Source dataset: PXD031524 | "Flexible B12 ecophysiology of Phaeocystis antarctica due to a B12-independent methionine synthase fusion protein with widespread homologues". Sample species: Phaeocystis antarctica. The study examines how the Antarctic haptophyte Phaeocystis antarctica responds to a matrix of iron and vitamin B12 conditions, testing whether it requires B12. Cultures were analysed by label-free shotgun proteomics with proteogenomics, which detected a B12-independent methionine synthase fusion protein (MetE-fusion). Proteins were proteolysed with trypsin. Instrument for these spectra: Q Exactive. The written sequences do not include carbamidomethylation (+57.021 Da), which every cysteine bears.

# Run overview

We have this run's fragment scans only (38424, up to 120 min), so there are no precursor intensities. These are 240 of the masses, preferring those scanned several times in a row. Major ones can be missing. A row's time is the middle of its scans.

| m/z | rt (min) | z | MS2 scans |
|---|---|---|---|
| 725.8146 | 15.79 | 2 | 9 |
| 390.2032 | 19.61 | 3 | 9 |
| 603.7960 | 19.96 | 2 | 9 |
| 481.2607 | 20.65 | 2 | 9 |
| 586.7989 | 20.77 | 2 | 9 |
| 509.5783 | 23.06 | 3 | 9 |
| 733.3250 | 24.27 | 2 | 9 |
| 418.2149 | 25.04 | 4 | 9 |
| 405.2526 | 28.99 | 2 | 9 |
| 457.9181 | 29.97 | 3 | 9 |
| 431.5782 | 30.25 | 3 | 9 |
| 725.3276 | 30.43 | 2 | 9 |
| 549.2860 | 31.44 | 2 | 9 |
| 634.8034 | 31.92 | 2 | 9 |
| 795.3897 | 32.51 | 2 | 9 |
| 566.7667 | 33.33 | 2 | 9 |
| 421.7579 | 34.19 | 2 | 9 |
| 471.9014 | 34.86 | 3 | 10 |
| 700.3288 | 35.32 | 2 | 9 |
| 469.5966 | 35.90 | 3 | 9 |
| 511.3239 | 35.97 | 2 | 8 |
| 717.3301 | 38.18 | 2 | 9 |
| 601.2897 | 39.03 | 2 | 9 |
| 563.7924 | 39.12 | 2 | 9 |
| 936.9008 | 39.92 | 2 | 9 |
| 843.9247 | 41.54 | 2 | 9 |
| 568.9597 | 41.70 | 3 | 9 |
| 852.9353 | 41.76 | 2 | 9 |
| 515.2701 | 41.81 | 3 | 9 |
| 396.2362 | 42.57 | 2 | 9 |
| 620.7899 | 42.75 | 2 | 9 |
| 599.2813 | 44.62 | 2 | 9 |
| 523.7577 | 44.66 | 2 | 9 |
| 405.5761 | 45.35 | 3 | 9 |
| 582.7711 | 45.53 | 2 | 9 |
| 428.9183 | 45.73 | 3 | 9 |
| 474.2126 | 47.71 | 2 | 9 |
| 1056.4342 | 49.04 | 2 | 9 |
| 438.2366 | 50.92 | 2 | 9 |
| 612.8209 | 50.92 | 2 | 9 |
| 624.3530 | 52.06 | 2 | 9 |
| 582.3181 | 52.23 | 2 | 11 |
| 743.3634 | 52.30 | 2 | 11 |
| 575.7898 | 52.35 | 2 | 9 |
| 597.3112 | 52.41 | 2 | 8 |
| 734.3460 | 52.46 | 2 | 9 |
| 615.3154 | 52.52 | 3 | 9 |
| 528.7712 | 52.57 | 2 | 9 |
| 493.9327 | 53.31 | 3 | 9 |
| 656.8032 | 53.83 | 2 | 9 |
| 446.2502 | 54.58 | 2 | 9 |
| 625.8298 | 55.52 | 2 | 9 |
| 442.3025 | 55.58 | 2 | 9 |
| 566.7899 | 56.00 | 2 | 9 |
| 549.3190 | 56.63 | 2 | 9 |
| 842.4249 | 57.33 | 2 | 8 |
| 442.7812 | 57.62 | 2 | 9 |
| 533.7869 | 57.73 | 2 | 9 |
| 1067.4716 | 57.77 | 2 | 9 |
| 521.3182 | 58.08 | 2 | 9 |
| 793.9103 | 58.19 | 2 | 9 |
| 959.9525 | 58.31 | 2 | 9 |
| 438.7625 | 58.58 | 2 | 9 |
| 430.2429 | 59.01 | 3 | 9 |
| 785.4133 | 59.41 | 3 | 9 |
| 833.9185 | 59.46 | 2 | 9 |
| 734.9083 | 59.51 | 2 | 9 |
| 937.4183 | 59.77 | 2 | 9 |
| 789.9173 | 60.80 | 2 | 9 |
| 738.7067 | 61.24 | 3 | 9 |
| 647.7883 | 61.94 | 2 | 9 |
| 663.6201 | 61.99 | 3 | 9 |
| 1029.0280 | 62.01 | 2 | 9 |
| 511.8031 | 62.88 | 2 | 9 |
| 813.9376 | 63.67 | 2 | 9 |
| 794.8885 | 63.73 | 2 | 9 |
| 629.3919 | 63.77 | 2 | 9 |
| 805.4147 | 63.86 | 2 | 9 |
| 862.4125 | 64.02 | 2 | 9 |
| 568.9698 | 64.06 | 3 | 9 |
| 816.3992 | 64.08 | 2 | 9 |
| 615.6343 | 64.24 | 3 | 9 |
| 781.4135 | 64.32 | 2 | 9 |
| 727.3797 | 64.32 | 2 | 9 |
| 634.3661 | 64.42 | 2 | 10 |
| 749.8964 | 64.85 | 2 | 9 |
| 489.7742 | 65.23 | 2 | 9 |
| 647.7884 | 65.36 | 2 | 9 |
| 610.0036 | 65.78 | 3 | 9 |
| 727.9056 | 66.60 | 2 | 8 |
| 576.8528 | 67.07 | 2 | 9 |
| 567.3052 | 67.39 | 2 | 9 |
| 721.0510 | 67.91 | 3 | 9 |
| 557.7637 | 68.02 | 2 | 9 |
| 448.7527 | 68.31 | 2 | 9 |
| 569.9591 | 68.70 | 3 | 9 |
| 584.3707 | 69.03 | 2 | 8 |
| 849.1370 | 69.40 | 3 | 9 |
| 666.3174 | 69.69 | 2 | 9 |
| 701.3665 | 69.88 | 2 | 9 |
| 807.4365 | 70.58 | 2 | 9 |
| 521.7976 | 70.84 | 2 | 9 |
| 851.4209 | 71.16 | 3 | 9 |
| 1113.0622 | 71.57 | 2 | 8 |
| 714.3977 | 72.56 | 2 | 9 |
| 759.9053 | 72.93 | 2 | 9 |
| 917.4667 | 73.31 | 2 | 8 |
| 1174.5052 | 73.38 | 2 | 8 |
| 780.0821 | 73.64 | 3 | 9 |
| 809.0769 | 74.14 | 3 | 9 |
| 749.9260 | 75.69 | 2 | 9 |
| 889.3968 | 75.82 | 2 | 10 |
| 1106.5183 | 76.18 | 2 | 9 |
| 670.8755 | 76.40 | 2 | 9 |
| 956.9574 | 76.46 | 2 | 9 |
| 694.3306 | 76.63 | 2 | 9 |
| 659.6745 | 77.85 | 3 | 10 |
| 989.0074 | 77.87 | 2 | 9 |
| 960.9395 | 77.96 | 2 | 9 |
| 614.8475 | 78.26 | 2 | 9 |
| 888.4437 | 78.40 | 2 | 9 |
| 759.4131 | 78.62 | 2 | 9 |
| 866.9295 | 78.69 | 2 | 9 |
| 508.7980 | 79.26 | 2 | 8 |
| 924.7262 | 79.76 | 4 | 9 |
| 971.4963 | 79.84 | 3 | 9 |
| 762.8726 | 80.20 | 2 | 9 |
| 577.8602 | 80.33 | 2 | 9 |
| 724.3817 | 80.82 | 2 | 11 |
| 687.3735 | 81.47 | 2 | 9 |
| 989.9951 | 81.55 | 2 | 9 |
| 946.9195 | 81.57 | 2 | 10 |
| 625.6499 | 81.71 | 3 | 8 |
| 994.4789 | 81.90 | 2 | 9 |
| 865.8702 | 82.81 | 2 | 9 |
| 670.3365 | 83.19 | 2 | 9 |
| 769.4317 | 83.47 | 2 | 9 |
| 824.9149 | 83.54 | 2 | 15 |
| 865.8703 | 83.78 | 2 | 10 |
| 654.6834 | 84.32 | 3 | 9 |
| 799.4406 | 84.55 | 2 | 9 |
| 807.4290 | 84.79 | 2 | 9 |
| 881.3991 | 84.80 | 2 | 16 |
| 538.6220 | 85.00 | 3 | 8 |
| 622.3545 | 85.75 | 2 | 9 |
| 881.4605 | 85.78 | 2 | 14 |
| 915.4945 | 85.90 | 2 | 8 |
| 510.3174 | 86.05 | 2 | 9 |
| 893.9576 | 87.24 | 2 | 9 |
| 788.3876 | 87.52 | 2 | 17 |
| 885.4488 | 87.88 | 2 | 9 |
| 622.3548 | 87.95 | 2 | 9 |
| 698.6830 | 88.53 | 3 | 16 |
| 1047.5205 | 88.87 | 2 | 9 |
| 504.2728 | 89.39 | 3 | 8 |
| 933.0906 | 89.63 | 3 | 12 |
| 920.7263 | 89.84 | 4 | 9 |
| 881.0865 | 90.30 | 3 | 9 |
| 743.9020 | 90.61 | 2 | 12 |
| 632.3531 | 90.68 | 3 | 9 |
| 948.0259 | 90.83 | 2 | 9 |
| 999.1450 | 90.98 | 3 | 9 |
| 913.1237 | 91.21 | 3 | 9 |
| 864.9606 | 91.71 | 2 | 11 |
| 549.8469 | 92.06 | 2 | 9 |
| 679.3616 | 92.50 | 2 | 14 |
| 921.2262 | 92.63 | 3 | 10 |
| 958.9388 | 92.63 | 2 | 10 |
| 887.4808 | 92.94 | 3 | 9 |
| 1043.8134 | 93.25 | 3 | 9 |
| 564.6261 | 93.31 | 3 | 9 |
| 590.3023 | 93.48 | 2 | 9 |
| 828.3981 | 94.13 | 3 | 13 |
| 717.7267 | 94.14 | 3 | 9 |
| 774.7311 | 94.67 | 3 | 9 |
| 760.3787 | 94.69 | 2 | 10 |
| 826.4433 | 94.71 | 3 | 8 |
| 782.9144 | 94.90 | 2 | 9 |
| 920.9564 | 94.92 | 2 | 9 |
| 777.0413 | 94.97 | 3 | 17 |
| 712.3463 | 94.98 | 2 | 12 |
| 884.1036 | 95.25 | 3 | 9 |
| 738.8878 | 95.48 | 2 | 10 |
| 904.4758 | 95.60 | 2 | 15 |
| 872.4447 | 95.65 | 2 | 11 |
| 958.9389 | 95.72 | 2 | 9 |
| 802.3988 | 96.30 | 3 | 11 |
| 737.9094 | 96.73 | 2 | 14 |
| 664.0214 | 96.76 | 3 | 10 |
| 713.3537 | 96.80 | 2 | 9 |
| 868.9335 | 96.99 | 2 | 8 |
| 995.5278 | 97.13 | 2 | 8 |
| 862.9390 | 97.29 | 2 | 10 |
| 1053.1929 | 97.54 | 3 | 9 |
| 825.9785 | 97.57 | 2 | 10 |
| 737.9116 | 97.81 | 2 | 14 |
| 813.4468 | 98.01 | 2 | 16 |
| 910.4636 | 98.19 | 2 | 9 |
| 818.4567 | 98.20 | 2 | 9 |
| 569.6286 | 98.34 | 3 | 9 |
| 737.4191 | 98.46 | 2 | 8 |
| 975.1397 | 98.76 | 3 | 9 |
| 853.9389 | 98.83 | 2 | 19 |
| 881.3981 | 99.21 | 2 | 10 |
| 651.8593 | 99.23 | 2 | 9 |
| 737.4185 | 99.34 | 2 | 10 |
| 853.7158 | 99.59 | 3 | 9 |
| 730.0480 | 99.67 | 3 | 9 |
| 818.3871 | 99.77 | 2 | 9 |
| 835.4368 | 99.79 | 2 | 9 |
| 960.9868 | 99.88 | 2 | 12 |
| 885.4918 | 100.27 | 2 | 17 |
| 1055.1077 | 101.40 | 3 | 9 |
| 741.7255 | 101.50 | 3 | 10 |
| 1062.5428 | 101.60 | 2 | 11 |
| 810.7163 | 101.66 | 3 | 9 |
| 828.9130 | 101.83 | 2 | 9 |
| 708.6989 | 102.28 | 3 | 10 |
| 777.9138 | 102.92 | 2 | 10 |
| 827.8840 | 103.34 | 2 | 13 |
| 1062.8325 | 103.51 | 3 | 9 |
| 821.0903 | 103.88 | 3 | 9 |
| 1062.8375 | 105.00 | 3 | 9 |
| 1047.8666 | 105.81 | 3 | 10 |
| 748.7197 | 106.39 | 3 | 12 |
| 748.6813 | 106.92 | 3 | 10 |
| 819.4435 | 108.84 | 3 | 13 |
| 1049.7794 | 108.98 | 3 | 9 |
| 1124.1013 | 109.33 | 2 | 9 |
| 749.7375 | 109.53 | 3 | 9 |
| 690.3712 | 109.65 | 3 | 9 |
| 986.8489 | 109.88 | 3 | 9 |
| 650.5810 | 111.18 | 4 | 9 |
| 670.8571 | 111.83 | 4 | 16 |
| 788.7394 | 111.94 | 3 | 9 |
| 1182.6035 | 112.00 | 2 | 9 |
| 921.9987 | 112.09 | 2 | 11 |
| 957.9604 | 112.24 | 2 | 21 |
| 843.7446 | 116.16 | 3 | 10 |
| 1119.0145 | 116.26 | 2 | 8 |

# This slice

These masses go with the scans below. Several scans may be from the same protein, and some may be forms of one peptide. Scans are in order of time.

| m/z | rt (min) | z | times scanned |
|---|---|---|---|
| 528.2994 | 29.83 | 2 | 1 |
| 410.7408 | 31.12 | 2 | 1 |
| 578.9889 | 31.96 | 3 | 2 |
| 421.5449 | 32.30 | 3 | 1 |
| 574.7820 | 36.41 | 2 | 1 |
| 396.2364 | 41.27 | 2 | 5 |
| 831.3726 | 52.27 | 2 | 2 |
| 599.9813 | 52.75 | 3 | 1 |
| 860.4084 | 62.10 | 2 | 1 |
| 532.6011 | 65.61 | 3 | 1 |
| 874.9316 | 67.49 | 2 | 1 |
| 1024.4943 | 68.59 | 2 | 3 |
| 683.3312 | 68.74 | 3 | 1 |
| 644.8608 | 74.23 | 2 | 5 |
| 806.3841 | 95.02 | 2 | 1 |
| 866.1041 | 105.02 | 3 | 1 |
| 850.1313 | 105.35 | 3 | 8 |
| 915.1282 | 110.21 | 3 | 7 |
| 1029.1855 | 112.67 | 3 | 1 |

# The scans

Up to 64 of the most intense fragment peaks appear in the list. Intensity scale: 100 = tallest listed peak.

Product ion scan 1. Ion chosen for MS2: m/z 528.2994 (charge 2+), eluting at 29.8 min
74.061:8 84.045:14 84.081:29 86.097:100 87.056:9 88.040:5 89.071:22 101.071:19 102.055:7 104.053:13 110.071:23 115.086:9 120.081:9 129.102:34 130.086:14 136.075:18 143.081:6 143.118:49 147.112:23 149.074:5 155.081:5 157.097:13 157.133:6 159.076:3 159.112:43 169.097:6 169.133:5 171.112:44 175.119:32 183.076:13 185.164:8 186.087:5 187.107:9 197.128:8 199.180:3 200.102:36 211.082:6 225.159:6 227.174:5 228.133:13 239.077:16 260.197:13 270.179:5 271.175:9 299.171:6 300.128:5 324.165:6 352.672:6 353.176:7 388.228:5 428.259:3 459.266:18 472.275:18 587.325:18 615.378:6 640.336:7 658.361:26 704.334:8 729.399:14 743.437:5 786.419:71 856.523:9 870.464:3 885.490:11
Likeliest peptide: GLVGAAQANVR [99%]
Protein: Elongin-C (PANT1444_LOCUS12727, A0A7S0ESX2)
Annotated peaks: 84.05 Q-NH3 immonium, 86.10 L/I immonium, 87.06 N immonium, 101.07 Q immonium, 143.12 a2, 171.11 b2, 175.12 y1, 200.10 internal GAA, 228.13 internal VGA, 270.18 b3, 299.17 internal VGAA, 388.23 y3, 459.27 y4, 587.33 y5, 658.36 y6, 729.40 y7, 786.42 y8, 885.49 y9

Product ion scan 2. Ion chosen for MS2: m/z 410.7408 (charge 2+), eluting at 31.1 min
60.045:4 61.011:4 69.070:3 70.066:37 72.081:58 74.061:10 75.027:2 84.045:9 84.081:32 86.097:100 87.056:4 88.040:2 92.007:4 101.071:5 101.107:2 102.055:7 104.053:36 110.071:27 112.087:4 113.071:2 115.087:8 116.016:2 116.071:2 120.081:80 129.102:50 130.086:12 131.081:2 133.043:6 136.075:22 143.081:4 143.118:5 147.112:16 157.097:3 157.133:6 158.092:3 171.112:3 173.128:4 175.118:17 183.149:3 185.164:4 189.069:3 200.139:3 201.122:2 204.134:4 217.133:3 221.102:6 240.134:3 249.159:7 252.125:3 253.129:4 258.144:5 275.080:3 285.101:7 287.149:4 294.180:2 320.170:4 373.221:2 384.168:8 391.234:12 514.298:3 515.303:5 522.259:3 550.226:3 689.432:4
Likeliest peptide: MGIKPFK [55%]
Protein: 60S acidic ribosomal protein P0 (PANT1444_LOCUS3952, A0A7S0E6J0), if the peptide is right
Annotated peaks: 70.07 P immonium, 84.08 K-NH3 immonium, 86.10 L/I immonium, 101.11 K immonium, 104.05 M immonium, 120.08 F immonium, 129.10 y1-H2O, 130.09 y1-NH3, 143.12 internal GI-CO, 147.11 y1, 171.11 internal GI, 189.07 b2, 294.18 y2, 373.22 y3-H2O, 391.23 y3, 689.43 y6

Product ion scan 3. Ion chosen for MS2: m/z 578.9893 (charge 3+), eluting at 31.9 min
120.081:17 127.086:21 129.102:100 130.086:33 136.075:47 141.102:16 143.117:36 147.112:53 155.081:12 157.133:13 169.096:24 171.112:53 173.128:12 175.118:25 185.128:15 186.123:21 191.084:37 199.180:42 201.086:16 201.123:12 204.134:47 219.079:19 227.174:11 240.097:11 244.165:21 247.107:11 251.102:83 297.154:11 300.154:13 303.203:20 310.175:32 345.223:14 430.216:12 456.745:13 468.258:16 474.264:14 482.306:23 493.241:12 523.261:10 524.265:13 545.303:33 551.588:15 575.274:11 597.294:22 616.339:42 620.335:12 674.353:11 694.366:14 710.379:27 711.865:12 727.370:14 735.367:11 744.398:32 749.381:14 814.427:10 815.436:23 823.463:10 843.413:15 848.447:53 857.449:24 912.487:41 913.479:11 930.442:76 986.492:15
Likeliest peptide: IAKPPAGSTPAQAAEAVR [99%]
Protein: NADP-dependent oxidoreductase domain-containing protein (PANT1444_LOCUS13085, A0A7S0EXL0)
Annotated peaks: 157.13 a2, 175.12 y1, 185.13 b2, 345.22 y3, 456.75 y9++, 474.26 y4, 545.30 y5, 616.34 y6, 711.87 y15++, 727.37 y7-NH3, 744.40 y7, 815.44 y8, 823.46 b9, 912.49 y9

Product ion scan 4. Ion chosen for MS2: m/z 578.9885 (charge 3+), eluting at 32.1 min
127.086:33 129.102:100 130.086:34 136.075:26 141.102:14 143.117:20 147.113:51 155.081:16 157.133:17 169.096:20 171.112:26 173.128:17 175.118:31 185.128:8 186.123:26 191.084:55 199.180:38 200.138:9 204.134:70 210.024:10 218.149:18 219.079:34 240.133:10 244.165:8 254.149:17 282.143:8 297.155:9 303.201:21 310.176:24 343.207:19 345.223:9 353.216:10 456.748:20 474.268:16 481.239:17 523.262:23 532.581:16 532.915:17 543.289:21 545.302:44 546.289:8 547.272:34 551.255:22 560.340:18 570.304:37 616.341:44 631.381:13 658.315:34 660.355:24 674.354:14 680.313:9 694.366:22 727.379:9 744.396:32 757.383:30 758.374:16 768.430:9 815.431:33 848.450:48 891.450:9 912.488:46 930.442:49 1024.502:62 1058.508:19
Same precursor as scan 3 and at about the same time. The peaks in common include scan 3's y3, y4, y5, y6, y7, y8, y9 and y9++.
Likeliest peptide: IAKPPAGSTPAQAAEAVR [99%]
Protein: NADP-dependent oxidoreductase domain-containing protein (PANT1444_LOCUS13085, A0A7S0EXL0)
Annotated peaks: 157.13 a2, 175.12 y1, 185.13 b2, 297.16 internal PAQ, 345.22 y3, 456.75 y9++, 474.27 y4, 545.30 y5, 616.34 y6, 727.38 y7-NH3, 744.40 y7, 815.43 y8, 912.49 y9

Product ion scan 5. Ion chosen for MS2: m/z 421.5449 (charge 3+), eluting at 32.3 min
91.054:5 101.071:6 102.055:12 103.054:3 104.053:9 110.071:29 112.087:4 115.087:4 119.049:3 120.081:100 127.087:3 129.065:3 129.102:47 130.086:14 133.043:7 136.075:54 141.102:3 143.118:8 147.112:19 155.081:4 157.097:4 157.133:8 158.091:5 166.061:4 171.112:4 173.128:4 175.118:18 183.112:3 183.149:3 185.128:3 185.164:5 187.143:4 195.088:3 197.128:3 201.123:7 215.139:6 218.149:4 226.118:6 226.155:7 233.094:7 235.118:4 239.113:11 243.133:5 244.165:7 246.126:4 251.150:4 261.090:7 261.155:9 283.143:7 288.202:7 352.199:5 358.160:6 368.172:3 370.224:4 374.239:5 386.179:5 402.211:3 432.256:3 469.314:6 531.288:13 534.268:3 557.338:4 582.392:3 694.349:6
Likeliest peptide: FTHLTECLNK [80%]
Protein: 60S acidic ribosomal protein P0 (PANT1444_LOCUS3952, A0A7S0E6J0), if the peptide is right
Annotated peaks: 102.06 E immonium, 110.07 H immonium, 120.08 F immonium, 129.10 y1-H2O, 130.09 y1-NH3, 133.04 C(cam) immonium, 147.11 y1, 261.16 y2, 352.20 internal THL, 368.17 b3-H2O, 374.24 y3, 386.18 b3, 534.27 y4

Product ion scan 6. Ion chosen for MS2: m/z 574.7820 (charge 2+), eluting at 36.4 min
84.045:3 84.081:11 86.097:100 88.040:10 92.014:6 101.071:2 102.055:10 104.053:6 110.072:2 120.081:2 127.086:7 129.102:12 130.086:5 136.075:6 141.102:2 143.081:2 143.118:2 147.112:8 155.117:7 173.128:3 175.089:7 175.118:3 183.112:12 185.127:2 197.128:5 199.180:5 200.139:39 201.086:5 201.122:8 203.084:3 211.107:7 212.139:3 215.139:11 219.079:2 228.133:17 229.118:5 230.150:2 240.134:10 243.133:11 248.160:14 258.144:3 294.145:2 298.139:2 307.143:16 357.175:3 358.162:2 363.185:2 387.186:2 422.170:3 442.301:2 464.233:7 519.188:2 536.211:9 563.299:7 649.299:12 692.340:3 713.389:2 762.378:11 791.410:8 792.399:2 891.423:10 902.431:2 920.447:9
Likeliest peptide: GSIEIINDCK [99%]
Protein: 60S acidic ribosomal protein P0 (PANT1444_LOCUS3952, A0A7S0E6J0)
Annotated peaks: 84.05 E-H2O immonium, 84.08 K-NH3 immonium, 86.10 L/I immonium, 88.04 D immonium, 102.06 E immonium, 129.10 y1-H2O, 130.09 y1-NH3, 147.11 y1, 230.15 a3, 240.13 b3-H2O, 258.14 b3, 307.14 y2, 387.19 b4, 422.17 y3, 519.19 y4-NH3, 536.21 y4, 649.30 y5, 762.38 y6, 891.42 y7
Probably mixed in: NLEVEVTDTK (2+), giving 228.13 b2, 248.16 y2, 357.18 b3, 363.19 y3, 464.23 y4, 563.30 y5, 692.34 y6, 791.41 y7

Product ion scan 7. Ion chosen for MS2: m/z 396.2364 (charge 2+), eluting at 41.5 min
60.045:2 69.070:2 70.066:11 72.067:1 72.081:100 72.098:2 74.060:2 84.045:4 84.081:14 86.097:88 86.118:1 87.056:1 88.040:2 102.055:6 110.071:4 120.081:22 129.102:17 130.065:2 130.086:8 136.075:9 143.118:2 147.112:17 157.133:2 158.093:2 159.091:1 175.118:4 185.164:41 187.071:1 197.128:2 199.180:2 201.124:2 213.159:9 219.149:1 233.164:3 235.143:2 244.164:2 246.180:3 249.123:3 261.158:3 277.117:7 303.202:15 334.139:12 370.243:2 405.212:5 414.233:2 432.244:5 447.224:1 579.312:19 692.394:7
Likeliest peptide: VLFEGVK [99%]
Protein: 60S acidic ribosomal protein P0 (PANT1444_LOCUS3952, A0A7S0E6J0)
Annotated peaks: 72.08 V immonium, 84.05 E-H2O immonium, 84.08 K-NH3 immonium, 86.10 L/I immonium, 102.06 E immonium, 120.08 F immonium, 129.10 y1-H2O, 130.09 y1-NH3, 147.11 y1, 185.16 a2, 187.07 internal EG, 213.16 b2, 233.16 internal LF-CO, 246.18 y2, 249.12 internal FE-CO, 261.16 internal LF, 277.12 internal FE, 303.20 y3, 334.14 internal FEG, 414.23 y4-H2O, 432.24 y4, 447.22 internal LFEG, 579.31 y5, 692.39 y6

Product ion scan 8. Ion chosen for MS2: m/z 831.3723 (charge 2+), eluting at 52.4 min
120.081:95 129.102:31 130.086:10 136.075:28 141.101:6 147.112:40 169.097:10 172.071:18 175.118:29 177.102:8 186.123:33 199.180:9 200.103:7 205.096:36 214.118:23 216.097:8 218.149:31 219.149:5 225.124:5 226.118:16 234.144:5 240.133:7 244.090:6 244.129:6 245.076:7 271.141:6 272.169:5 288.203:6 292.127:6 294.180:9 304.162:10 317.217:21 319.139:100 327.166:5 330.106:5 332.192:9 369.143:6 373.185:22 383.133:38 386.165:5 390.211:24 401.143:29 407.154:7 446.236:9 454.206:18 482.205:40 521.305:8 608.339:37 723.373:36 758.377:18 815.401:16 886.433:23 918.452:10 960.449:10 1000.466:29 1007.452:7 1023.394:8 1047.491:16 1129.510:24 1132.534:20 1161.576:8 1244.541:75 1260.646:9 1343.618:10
Likeliest peptide: FGNVDENYDSGFVAK [99%]
Protein: Uncharacterized protein (PANT1444_LOCUS5053, A0A7S0E908)
Annotated peaks: 120.08 F immonium, 129.10 y1-H2O, 130.09 y1-NH3, 136.08 Y immonium, 147.11 y1, 172.07 internal GN, 177.10 a2, 186.12 internal NV-CO, 205.10 b2, 214.12 internal NV, 216.10 internal EN-CO, 218.15 y2, 244.09 internal EN, 245.08 internal DE, 271.14 internal GNV, 292.13 internal SGF, 317.22 y3, 319.14 b3, 386.17 internal GNVD, 407.15 internal ENY, 521.31 y5, 608.34 y6, 886.43 y8, 1000.47 y9, 1129.51 y10, 1244.54 y11, 1343.62 y12

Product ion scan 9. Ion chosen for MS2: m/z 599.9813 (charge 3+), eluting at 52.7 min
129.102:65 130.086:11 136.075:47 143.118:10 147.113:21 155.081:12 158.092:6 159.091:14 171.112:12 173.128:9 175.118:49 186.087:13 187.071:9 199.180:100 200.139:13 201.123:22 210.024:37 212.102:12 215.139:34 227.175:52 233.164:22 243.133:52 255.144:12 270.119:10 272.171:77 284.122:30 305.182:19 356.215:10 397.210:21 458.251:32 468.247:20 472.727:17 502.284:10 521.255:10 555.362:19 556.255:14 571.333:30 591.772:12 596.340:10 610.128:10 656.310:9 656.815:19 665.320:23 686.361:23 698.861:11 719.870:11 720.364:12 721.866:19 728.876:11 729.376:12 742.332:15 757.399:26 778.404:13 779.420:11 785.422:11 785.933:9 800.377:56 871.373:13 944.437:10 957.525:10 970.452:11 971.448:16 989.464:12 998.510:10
Likeliest peptide: LELLQTGVPEEERER [90%]
Protein: Activator of Hsp90 ATPase AHSA1-like N-terminal domain-containing protein (PANT1444_LOCUS9273, A0A7S0EJJ1)
Annotated peaks: 158.09 y1-NH3, 175.12 y1, 215.14 a2, 243.13 b2, 356.22 b3, 472.73 y7++, 656.31 y11-H2O++, 656.82 y11-NH3++, 665.32 y11++, 721.87 y12++, 778.40 y13++, 944.44 y7

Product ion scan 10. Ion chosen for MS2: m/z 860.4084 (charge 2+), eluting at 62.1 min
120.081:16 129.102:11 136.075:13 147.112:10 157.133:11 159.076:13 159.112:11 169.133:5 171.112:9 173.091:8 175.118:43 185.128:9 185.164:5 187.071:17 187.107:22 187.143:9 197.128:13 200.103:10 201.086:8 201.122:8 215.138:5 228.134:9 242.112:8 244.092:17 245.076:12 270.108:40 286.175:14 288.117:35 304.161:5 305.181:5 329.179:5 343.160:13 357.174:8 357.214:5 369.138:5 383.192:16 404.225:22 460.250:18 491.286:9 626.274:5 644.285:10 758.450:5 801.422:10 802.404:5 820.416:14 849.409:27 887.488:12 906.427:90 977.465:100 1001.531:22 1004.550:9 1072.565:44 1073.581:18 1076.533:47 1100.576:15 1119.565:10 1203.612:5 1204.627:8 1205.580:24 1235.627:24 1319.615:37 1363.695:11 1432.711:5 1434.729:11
Likeliest peptide: DATLNEVAGPYEGLDR [99%]
Protein: valine--tRNA ligase (PANT1444_LOCUS8774, A0A7S0HG63)
Annotated peaks: 136.08 Y immonium, 159.08 a2, 171.11 internal VA, 173.09 internal AT, 175.12 y1, 187.07 b2, 187.14 internal TL-CO, 197.13 internal TL-H2O, 215.14 internal TL, 228.13 internal LN, 244.09 internal NE, 270.11 b3-H2O, 288.12 b3, 329.18 internal TLN, 343.16 internal NEV, 357.17 internal LNE, 383.19 b4-H2O, 460.25 y4, 626.27 b6-H2O, 644.29 b6, 849.41 y7, 906.43 y8, 977.47 y9, 1076.53 y10, 1205.58 y11, 1319.62 y12, 1432.71 y13
Probably mixed in: SVVAQYNAEQLITQR (2+), giving 187.11 b2, 286.18 b3, 357.21 b4, 404.23 y3, 758.45 y6, 887.49 y7, 1072.57 y9, 1235.63 y10, 1363.70 y11, 1434.73 y12

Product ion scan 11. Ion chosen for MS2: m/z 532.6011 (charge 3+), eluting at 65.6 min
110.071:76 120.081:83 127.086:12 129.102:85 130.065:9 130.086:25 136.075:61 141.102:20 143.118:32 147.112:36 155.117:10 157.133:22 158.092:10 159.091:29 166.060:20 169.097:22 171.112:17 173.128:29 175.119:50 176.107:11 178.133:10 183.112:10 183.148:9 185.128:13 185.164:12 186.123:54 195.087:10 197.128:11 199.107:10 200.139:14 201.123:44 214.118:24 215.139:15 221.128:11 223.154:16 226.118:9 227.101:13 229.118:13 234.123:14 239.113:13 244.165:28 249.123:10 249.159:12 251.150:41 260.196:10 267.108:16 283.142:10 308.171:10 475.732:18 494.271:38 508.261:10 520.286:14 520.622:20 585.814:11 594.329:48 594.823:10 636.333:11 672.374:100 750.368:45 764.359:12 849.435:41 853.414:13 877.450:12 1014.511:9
Likeliest peptide: VAYFTHLTECLNK [90%]
Protein: 60S acidic ribosomal protein P0 (PANT1444_LOCUS3952, A0A7S0E6J0)
Annotated peaks: 110.07 H immonium, 120.08 F immonium, 129.10 y1-H2O, 130.09 y1-NH3, 136.08 Y immonium, 143.12 a2, 147.11 y1, 171.11 b2, 764.36 y6, 877.45 y7, 1014.51 y8

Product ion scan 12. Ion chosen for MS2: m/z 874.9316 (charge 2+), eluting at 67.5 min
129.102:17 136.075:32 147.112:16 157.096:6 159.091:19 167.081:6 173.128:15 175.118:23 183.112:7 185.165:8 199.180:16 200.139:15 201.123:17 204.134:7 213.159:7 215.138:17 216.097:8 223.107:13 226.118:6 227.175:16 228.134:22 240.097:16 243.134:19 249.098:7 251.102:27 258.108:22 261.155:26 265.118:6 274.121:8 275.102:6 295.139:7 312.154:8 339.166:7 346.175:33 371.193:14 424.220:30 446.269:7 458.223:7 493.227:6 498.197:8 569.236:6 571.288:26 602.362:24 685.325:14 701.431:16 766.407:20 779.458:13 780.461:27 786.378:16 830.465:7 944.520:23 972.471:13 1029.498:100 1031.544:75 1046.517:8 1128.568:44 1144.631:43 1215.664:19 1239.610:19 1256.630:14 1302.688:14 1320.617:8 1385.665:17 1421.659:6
Likeliest peptide: YSIEQVGVSTNFYGGK [99%]
Protein: Photosystem II CP47 reaction center protein (psbB, G9FIA1)
Annotated peaks: 129.10 y1-H2O, 136.08 Y immonium, 147.11 y1, 157.10 internal VG, 173.13 internal SI-CO, 183.11 internal SI-H2O, 200.14 internal QV-CO, 201.12 internal SI, 204.13 y2, 215.14 internal IE-CO, 216.10 internal TN, 223.11 a2, 228.13 internal QV, 240.10 internal EQ-H2O, 243.13 internal IE, 251.10 b2, 258.11 internal EQ, 261.16 y3, 346.18 b3-H2O, 371.19 internal IEQ, 424.22 y4, 458.22 internal SIEQ, 493.23 b4, 571.29 y5, 685.33 y6, 786.38 y7, 972.47 y9, 1029.50 y10, 1046.52 b10-H2O, 1128.57 y11, 1239.61 y12-NH3, 1256.63 y12, 1385.67 y13

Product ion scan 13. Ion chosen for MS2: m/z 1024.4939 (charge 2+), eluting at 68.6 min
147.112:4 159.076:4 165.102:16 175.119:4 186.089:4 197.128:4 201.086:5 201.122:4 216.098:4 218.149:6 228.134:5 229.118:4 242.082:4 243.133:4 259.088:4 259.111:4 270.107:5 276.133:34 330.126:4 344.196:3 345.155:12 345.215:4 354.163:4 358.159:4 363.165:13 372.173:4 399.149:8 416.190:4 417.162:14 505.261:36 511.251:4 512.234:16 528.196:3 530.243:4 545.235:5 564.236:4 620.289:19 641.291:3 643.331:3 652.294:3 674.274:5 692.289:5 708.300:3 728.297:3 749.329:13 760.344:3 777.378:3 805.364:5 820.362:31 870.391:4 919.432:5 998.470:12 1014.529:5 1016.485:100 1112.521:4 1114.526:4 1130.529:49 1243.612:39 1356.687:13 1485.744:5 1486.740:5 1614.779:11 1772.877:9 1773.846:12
Likeliest peptide: FQSAEELLNPVAEDGTEAK [99%]
Protein: PSP proline-rich domain-containing protein (PANT1444_LOCUS15632, A0A7S0F4P0)
Annotated peaks: 147.11 y1, 159.08 internal SA, 197.13 internal PV, 201.09 internal AE, 201.12 y2-NH3, 216.10 internal QS, 218.15 y2, 228.13 internal LN, 243.13 internal EL, 276.13 b2, 330.13 internal AEE, 345.16 b3-H2O, 354.16 internal EEL-H2O, 363.17 b3, 372.17 internal EEL, 416.19 b4-H2O, 417.16 internal SAEE, 505.26 y5, 512.23 internal PVAED, 545.24 b5-H2O, 620.29 y6, 674.27 b6-H2O, 692.29 b6, 749.33 y7, 777.38 a7, 805.36 b7, 820.36 y8, 919.43 y9, 998.47 y10-H2O, 1016.49 y10, 1112.52 b10-NH3, 1130.53 y11, 1243.61 y12, 1356.69 y13, 1485.74 y14, 1486.74 y14 isotope, 1614.78 y15

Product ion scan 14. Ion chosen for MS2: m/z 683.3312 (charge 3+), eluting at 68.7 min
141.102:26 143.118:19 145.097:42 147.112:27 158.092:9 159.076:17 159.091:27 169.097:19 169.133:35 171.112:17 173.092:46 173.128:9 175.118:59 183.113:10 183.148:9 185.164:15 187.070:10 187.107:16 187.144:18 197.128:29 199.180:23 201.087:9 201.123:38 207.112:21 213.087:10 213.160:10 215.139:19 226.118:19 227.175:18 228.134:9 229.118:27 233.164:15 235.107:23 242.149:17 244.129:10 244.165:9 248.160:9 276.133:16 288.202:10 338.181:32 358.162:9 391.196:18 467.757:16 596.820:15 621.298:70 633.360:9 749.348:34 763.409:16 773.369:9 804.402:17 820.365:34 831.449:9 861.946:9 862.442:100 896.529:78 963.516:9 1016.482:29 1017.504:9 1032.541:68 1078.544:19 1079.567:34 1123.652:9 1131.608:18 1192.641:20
Same neutral mass as scan 13, in a different charge state and at about the same time. Recurring here: that scan's b2, y1, y8 and y10.
Likeliest peptide: FQSAEELLNPVAEDGTEAK [60%]
Protein: PSP proline-rich domain-containing protein (PANT1444_LOCUS15632, A0A7S0F4P0), if the peptide is right
Annotated peaks: 147.11 y1, 201.12 y2-NH3, 244.13 y5-H2O++, 276.13 b2, 820.37 y8, 1016.48 y10

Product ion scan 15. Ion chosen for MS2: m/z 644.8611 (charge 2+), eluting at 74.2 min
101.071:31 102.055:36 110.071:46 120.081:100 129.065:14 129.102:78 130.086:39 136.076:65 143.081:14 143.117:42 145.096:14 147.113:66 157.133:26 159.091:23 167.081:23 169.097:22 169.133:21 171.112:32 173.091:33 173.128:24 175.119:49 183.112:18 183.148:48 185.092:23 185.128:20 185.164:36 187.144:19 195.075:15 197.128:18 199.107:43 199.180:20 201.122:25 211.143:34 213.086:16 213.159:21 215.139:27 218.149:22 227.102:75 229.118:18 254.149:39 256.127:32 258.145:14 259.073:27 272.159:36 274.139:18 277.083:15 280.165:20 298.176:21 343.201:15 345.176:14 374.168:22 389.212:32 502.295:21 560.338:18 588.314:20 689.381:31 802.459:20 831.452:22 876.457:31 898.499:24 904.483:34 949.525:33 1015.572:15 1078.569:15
Likeliest peptide: LPEFIEATGIAK [99%]
Protein: PSP proline-rich domain-containing protein (PANT1444_LOCUS15632, A0A7S0F4P0)
Annotated peaks: 102.06 E immonium, 120.08 F immonium, 129.10 y1-H2O, 130.09 y1-NH3, 147.11 y1, 183.15 a2, 201.12 y2-NH3, 211.14 b2, 218.15 y2, 272.16 y6-NH3++, 374.17 internal PEF, 560.34 y6, 588.31 y11++, 689.38 y7, 802.46 y8, 949.53 y9, 1078.57 y10
Probably mixed in: SSVAIDTIINQK (2+), giving 274.14 b3, 345.18 b4, 389.21 y3, 502.30 y4, 831.45 y7, 1015.57 y9

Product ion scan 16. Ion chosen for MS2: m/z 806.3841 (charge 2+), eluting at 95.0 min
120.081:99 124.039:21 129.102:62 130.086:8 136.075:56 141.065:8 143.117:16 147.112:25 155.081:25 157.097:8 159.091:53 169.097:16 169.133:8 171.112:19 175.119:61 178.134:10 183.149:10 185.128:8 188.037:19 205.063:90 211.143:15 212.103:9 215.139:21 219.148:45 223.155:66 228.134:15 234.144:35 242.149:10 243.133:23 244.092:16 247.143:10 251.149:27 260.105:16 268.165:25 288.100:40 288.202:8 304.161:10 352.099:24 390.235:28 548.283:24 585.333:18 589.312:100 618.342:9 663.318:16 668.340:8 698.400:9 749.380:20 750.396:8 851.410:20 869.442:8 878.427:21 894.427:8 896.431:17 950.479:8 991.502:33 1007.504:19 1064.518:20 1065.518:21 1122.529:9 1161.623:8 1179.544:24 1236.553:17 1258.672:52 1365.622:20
Likeliest peptide: FVWDGGVFDPSVMR [99%]
Protein: 60S acidic ribosomal protein P0 (PANT1444_LOCUS3952, A0A7S0E6J0)
Annotated peaks: 120.08 F immonium, 159.09 W immonium, 175.12 y1, 219.15 a2, 247.14 b2, 589.31 y5, 851.41 y7, 950.48 y8, 1007.50 y9, 1064.52 y10, 1065.52 y10 isotope, 1179.54 y11, 1365.62 y12

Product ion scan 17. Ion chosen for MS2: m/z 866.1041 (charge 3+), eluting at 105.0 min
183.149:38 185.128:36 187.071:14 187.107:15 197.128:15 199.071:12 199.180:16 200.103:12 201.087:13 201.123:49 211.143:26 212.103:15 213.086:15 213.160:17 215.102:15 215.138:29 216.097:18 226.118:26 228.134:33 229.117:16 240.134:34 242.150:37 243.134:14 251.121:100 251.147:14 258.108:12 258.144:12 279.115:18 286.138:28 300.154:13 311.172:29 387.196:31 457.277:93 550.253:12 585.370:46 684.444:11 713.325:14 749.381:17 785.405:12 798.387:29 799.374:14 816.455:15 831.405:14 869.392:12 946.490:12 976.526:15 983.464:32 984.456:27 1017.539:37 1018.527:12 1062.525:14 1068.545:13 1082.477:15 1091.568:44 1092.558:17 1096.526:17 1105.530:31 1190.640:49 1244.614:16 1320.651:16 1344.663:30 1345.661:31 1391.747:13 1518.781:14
Likeliest peptide: MFTNGDLGELQTVVDEYVKPAAAK [90%]
Protein: 60S acidic ribosomal protein P0 (PANT1444_LOCUS3952, A0A7S0E6J0)
Annotated peaks: 201.12 y2-NH3, 240.13 internal PAA, 251.12 a2, 279.12 b2, 286.14 internal GDL, 300.15 internal LGE, 311.17 internal PAAA, 457.28 y5, 585.37 y6, 684.44 y7, 816.46 y15++, 1091.57 y10, 1190.64 y11

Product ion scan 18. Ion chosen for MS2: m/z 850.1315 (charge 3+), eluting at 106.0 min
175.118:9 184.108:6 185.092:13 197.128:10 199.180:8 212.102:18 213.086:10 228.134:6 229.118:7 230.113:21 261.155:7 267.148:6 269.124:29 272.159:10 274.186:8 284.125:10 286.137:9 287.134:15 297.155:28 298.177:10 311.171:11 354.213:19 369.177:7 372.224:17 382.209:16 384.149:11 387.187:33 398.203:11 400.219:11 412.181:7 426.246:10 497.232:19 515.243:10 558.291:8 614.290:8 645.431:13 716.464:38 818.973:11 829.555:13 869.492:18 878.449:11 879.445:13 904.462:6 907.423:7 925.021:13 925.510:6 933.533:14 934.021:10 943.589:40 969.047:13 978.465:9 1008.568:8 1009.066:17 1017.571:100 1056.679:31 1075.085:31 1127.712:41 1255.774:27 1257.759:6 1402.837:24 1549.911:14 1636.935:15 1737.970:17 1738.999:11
Likeliest peptide: GATGLDPAQTSFFQALNIATK[Trimethyl]INK [85%]
Protein: 60S acidic ribosomal protein P0 (PANT1444_LOCUS3952, A0A7S0E6J0)
Annotated peaks: 185.09 internal DP-CO, 212.10 b3-H2O, 213.09 internal DP, 228.13 internal LN, 229.12 internal LD, 230.11 b3, 261.16 y2, 269.12 b4-H2O, 272.16 internal TGL, 284.13 internal DPA, 286.14 internal GLD, 287.13 b4, 297.16 internal PAQ, 372.22 a5, 382.21 b5-H2O, 387.19 internal TGLD, 398.20 internal PAQT, 400.22 b5, 412.18 internal DPAQ, 497.23 b6-H2O, 515.24 b6, 645.43 y5, 716.46 y6, 818.97 y14++, 829.56 y7, 869.49 y15++, 925.02 y16-NH3++, 933.53 y16++, 943.59 y8, 969.05 y17++, 1008.57 y18-H2O++, 1009.07 y18-NH3++, 1017.57 y18++, 1056.68 y9, 1075.09 y19++, 1127.71 y10, 1255.77 y11, 1402.84 y12, 1549.91 y13, 1636.94 y14, 1737.97 y15

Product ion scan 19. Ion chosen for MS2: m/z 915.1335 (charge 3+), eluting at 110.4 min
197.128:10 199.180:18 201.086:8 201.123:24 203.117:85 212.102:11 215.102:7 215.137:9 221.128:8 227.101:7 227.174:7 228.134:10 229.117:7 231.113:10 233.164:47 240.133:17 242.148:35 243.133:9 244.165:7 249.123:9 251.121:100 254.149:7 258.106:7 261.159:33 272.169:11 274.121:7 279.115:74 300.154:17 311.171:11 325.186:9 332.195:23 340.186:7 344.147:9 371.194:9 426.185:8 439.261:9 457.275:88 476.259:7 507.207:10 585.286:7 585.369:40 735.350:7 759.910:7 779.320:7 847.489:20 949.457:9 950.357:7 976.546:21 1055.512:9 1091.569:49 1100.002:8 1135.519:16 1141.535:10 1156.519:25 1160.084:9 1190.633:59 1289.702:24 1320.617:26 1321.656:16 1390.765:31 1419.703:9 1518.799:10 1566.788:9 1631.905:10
Relative to scan 17, this peptide measures about 147.09 Da heavier. The peaks in common include scan 17's y5, y6, y10 and y11.
Likeliest peptide: FMFTNGDLGELQTVVDEYVKPAAAK [90%]
Protein: 60S acidic ribosomal protein P0 (PANT1444_LOCUS3952, A0A7S0E6J0)
Annotated peaks: 201.12 y2-NH3, 215.10 internal VD, 215.14 internal EL-CO, 221.13 internal FT-CO, 229.12 internal DL, 231.11 internal FT-H2O, 240.13 internal PAA, 242.15 internal LQ, 243.13 internal EL, 249.12 internal FT, 251.12 a2, 279.12 b2, 300.15 internal LGE, 311.17 internal PAAA, 371.19 internal ELQ, 426.19 b3, 457.28 y5, 507.21 internal VDEY, 585.37 y6, 759.91 y14++, 847.49 y8, 976.55 y9, 1091.57 y10, 1135.52 b20-NH3++, 1190.63 y11, 1289.70 y12, 1390.77 y13, 1518.80 y14, 1631.91 y15

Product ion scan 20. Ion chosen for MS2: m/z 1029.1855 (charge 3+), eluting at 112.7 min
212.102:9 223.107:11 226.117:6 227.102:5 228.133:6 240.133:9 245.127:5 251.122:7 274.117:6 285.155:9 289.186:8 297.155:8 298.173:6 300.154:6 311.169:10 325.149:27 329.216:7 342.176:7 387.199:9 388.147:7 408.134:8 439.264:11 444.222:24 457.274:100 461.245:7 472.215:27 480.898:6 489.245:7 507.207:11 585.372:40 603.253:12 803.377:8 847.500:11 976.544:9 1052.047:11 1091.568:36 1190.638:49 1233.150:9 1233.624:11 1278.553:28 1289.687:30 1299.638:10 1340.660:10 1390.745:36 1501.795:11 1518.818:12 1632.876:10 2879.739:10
Likeliest peptide: GNLGFMFTNGDLGELQTVVDEYVKPAAAK isolated at M+1 [55%]; or GNLGFMFTN[Deamidated]GDLGELQTVVDEYVKPAAAK [40%]
Deamidation and a 13C precursor both add about 1 Da.
Protein: 60S acidic ribosomal protein P0 (PANT1444_LOCUS3952, A0A7S0E6J0)
Annotated peaks, taking the likeliest candidate: 228.13 internal NL, 240.13 internal PAA, 285.16 b3, 289.19 y3, 300.15 internal LGE, 311.17 internal PAAA, 325.15 b4-NH3, 342.18 b4, 388.15 internal TNGD, 457.27 y5, 461.25 a5, 472.22 b5-NH3, 489.25 b5, 507.21 internal VDEY, 585.37 y6, 603.25 b6-NH3, 847.50 y8, 976.54 y9, 1052.05 y20++, 1091.57 y10, 1190.64 y11, 1390.75 y13, 1501.80 y14-NH3, 1518.82 y14

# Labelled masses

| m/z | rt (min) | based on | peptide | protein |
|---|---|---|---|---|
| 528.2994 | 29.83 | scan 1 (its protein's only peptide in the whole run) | GLVGAAQANVR | Elongin-C (A0A7S0ESX2) (rests on one peptide) |
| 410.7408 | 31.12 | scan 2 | MGIKPFK (uncertain) | 60S acidic ribosomal protein P0 (A0A7S0E6J0), if the peptide is right |
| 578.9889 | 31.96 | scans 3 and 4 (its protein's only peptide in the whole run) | IAKPPAGSTPAQAAEAVR | NADP-dependent oxidoreductase domain-containing protein (A0A7S0EXL0) (rests on one peptide) |
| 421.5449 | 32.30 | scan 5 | FTHLTECLNK (uncertain) | 60S acidic ribosomal protein P0 (A0A7S0E6J0), if the peptide is right |
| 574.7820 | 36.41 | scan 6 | GSIEIINDCK | 60S acidic ribosomal protein P0 (A0A7S0E6J0) |
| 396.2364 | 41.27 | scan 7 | VLFEGVK | 60S acidic ribosomal protein P0 (A0A7S0E6J0) |
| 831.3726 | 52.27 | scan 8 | FGNVDENYDSGFVAK | Uncharacterized protein (A0A7S0E908) |
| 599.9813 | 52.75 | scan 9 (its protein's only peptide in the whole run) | LELLQTGVPEEERER | Activator of Hsp90 ATPase AHSA1-like N-terminal domain-containing protein (A0A7S0EJJ1) (rests on one peptide) |
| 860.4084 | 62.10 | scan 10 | DATLNEVAGPYEGLDR | valine--tRNA ligase (A0A7S0HG63) |
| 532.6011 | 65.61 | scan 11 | VAYFTHLTECLNK | 60S acidic ribosomal protein P0 (A0A7S0E6J0) |
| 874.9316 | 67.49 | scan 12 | YSIEQVGVSTNFYGGK | psbB |
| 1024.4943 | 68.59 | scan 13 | FQSAEELLNPVAEDGTEAK | PSP proline-rich domain-containing protein (A0A7S0F4P0) |
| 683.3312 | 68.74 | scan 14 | FQSAEELLNPVAEDGTEAK (uncertain) | PSP proline-rich domain-containing protein (A0A7S0F4P0), if the peptide is right |
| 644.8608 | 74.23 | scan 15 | LPEFIEATGIAK | PSP proline-rich domain-containing protein (A0A7S0F4P0) |
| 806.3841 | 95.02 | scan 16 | FVWDGGVFDPSVMR | 60S acidic ribosomal protein P0 (A0A7S0E6J0) |
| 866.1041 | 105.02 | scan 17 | MFTNGDLGELQTVVDEYVKPAAAK | 60S acidic ribosomal protein P0 (A0A7S0E6J0) |
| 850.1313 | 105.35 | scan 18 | GATGLDPAQTSFFQALNIATK[Trimethyl]INK | 60S acidic ribosomal protein P0 (A0A7S0E6J0) |
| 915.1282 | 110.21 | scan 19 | FMFTNGDLGELQTVVDEYVKPAAAK | 60S acidic ribosomal protein P0 (A0A7S0E6J0) |
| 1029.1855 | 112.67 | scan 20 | GNLGFMFTNGDLGELQTVVDEYVKPAAAK isolated at M+1 (uncertain) | 60S acidic ribosomal protein P0 (A0A7S0E6J0) |

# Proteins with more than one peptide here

- Scans 6, 7, 11, 16, 17, 18, 19 and 20: 8 peptides of 60S acidic ribosomal protein P0 (PANT1444_LOCUS3952, A0A7S0E6J0). These scans cover residues 8-20, 83-111, 125-165 and 190-203 of its 298 residues. Scans 2 and 5 may belong here too.
- Scans 13 and 15: 2 peptides of PSP proline-rich domain-containing protein (PANT1444_LOCUS15632, A0A7S0F4P0). These scans cover residues 127-145 and 240-251 of its 605 residues. Scan 14 may belong here too.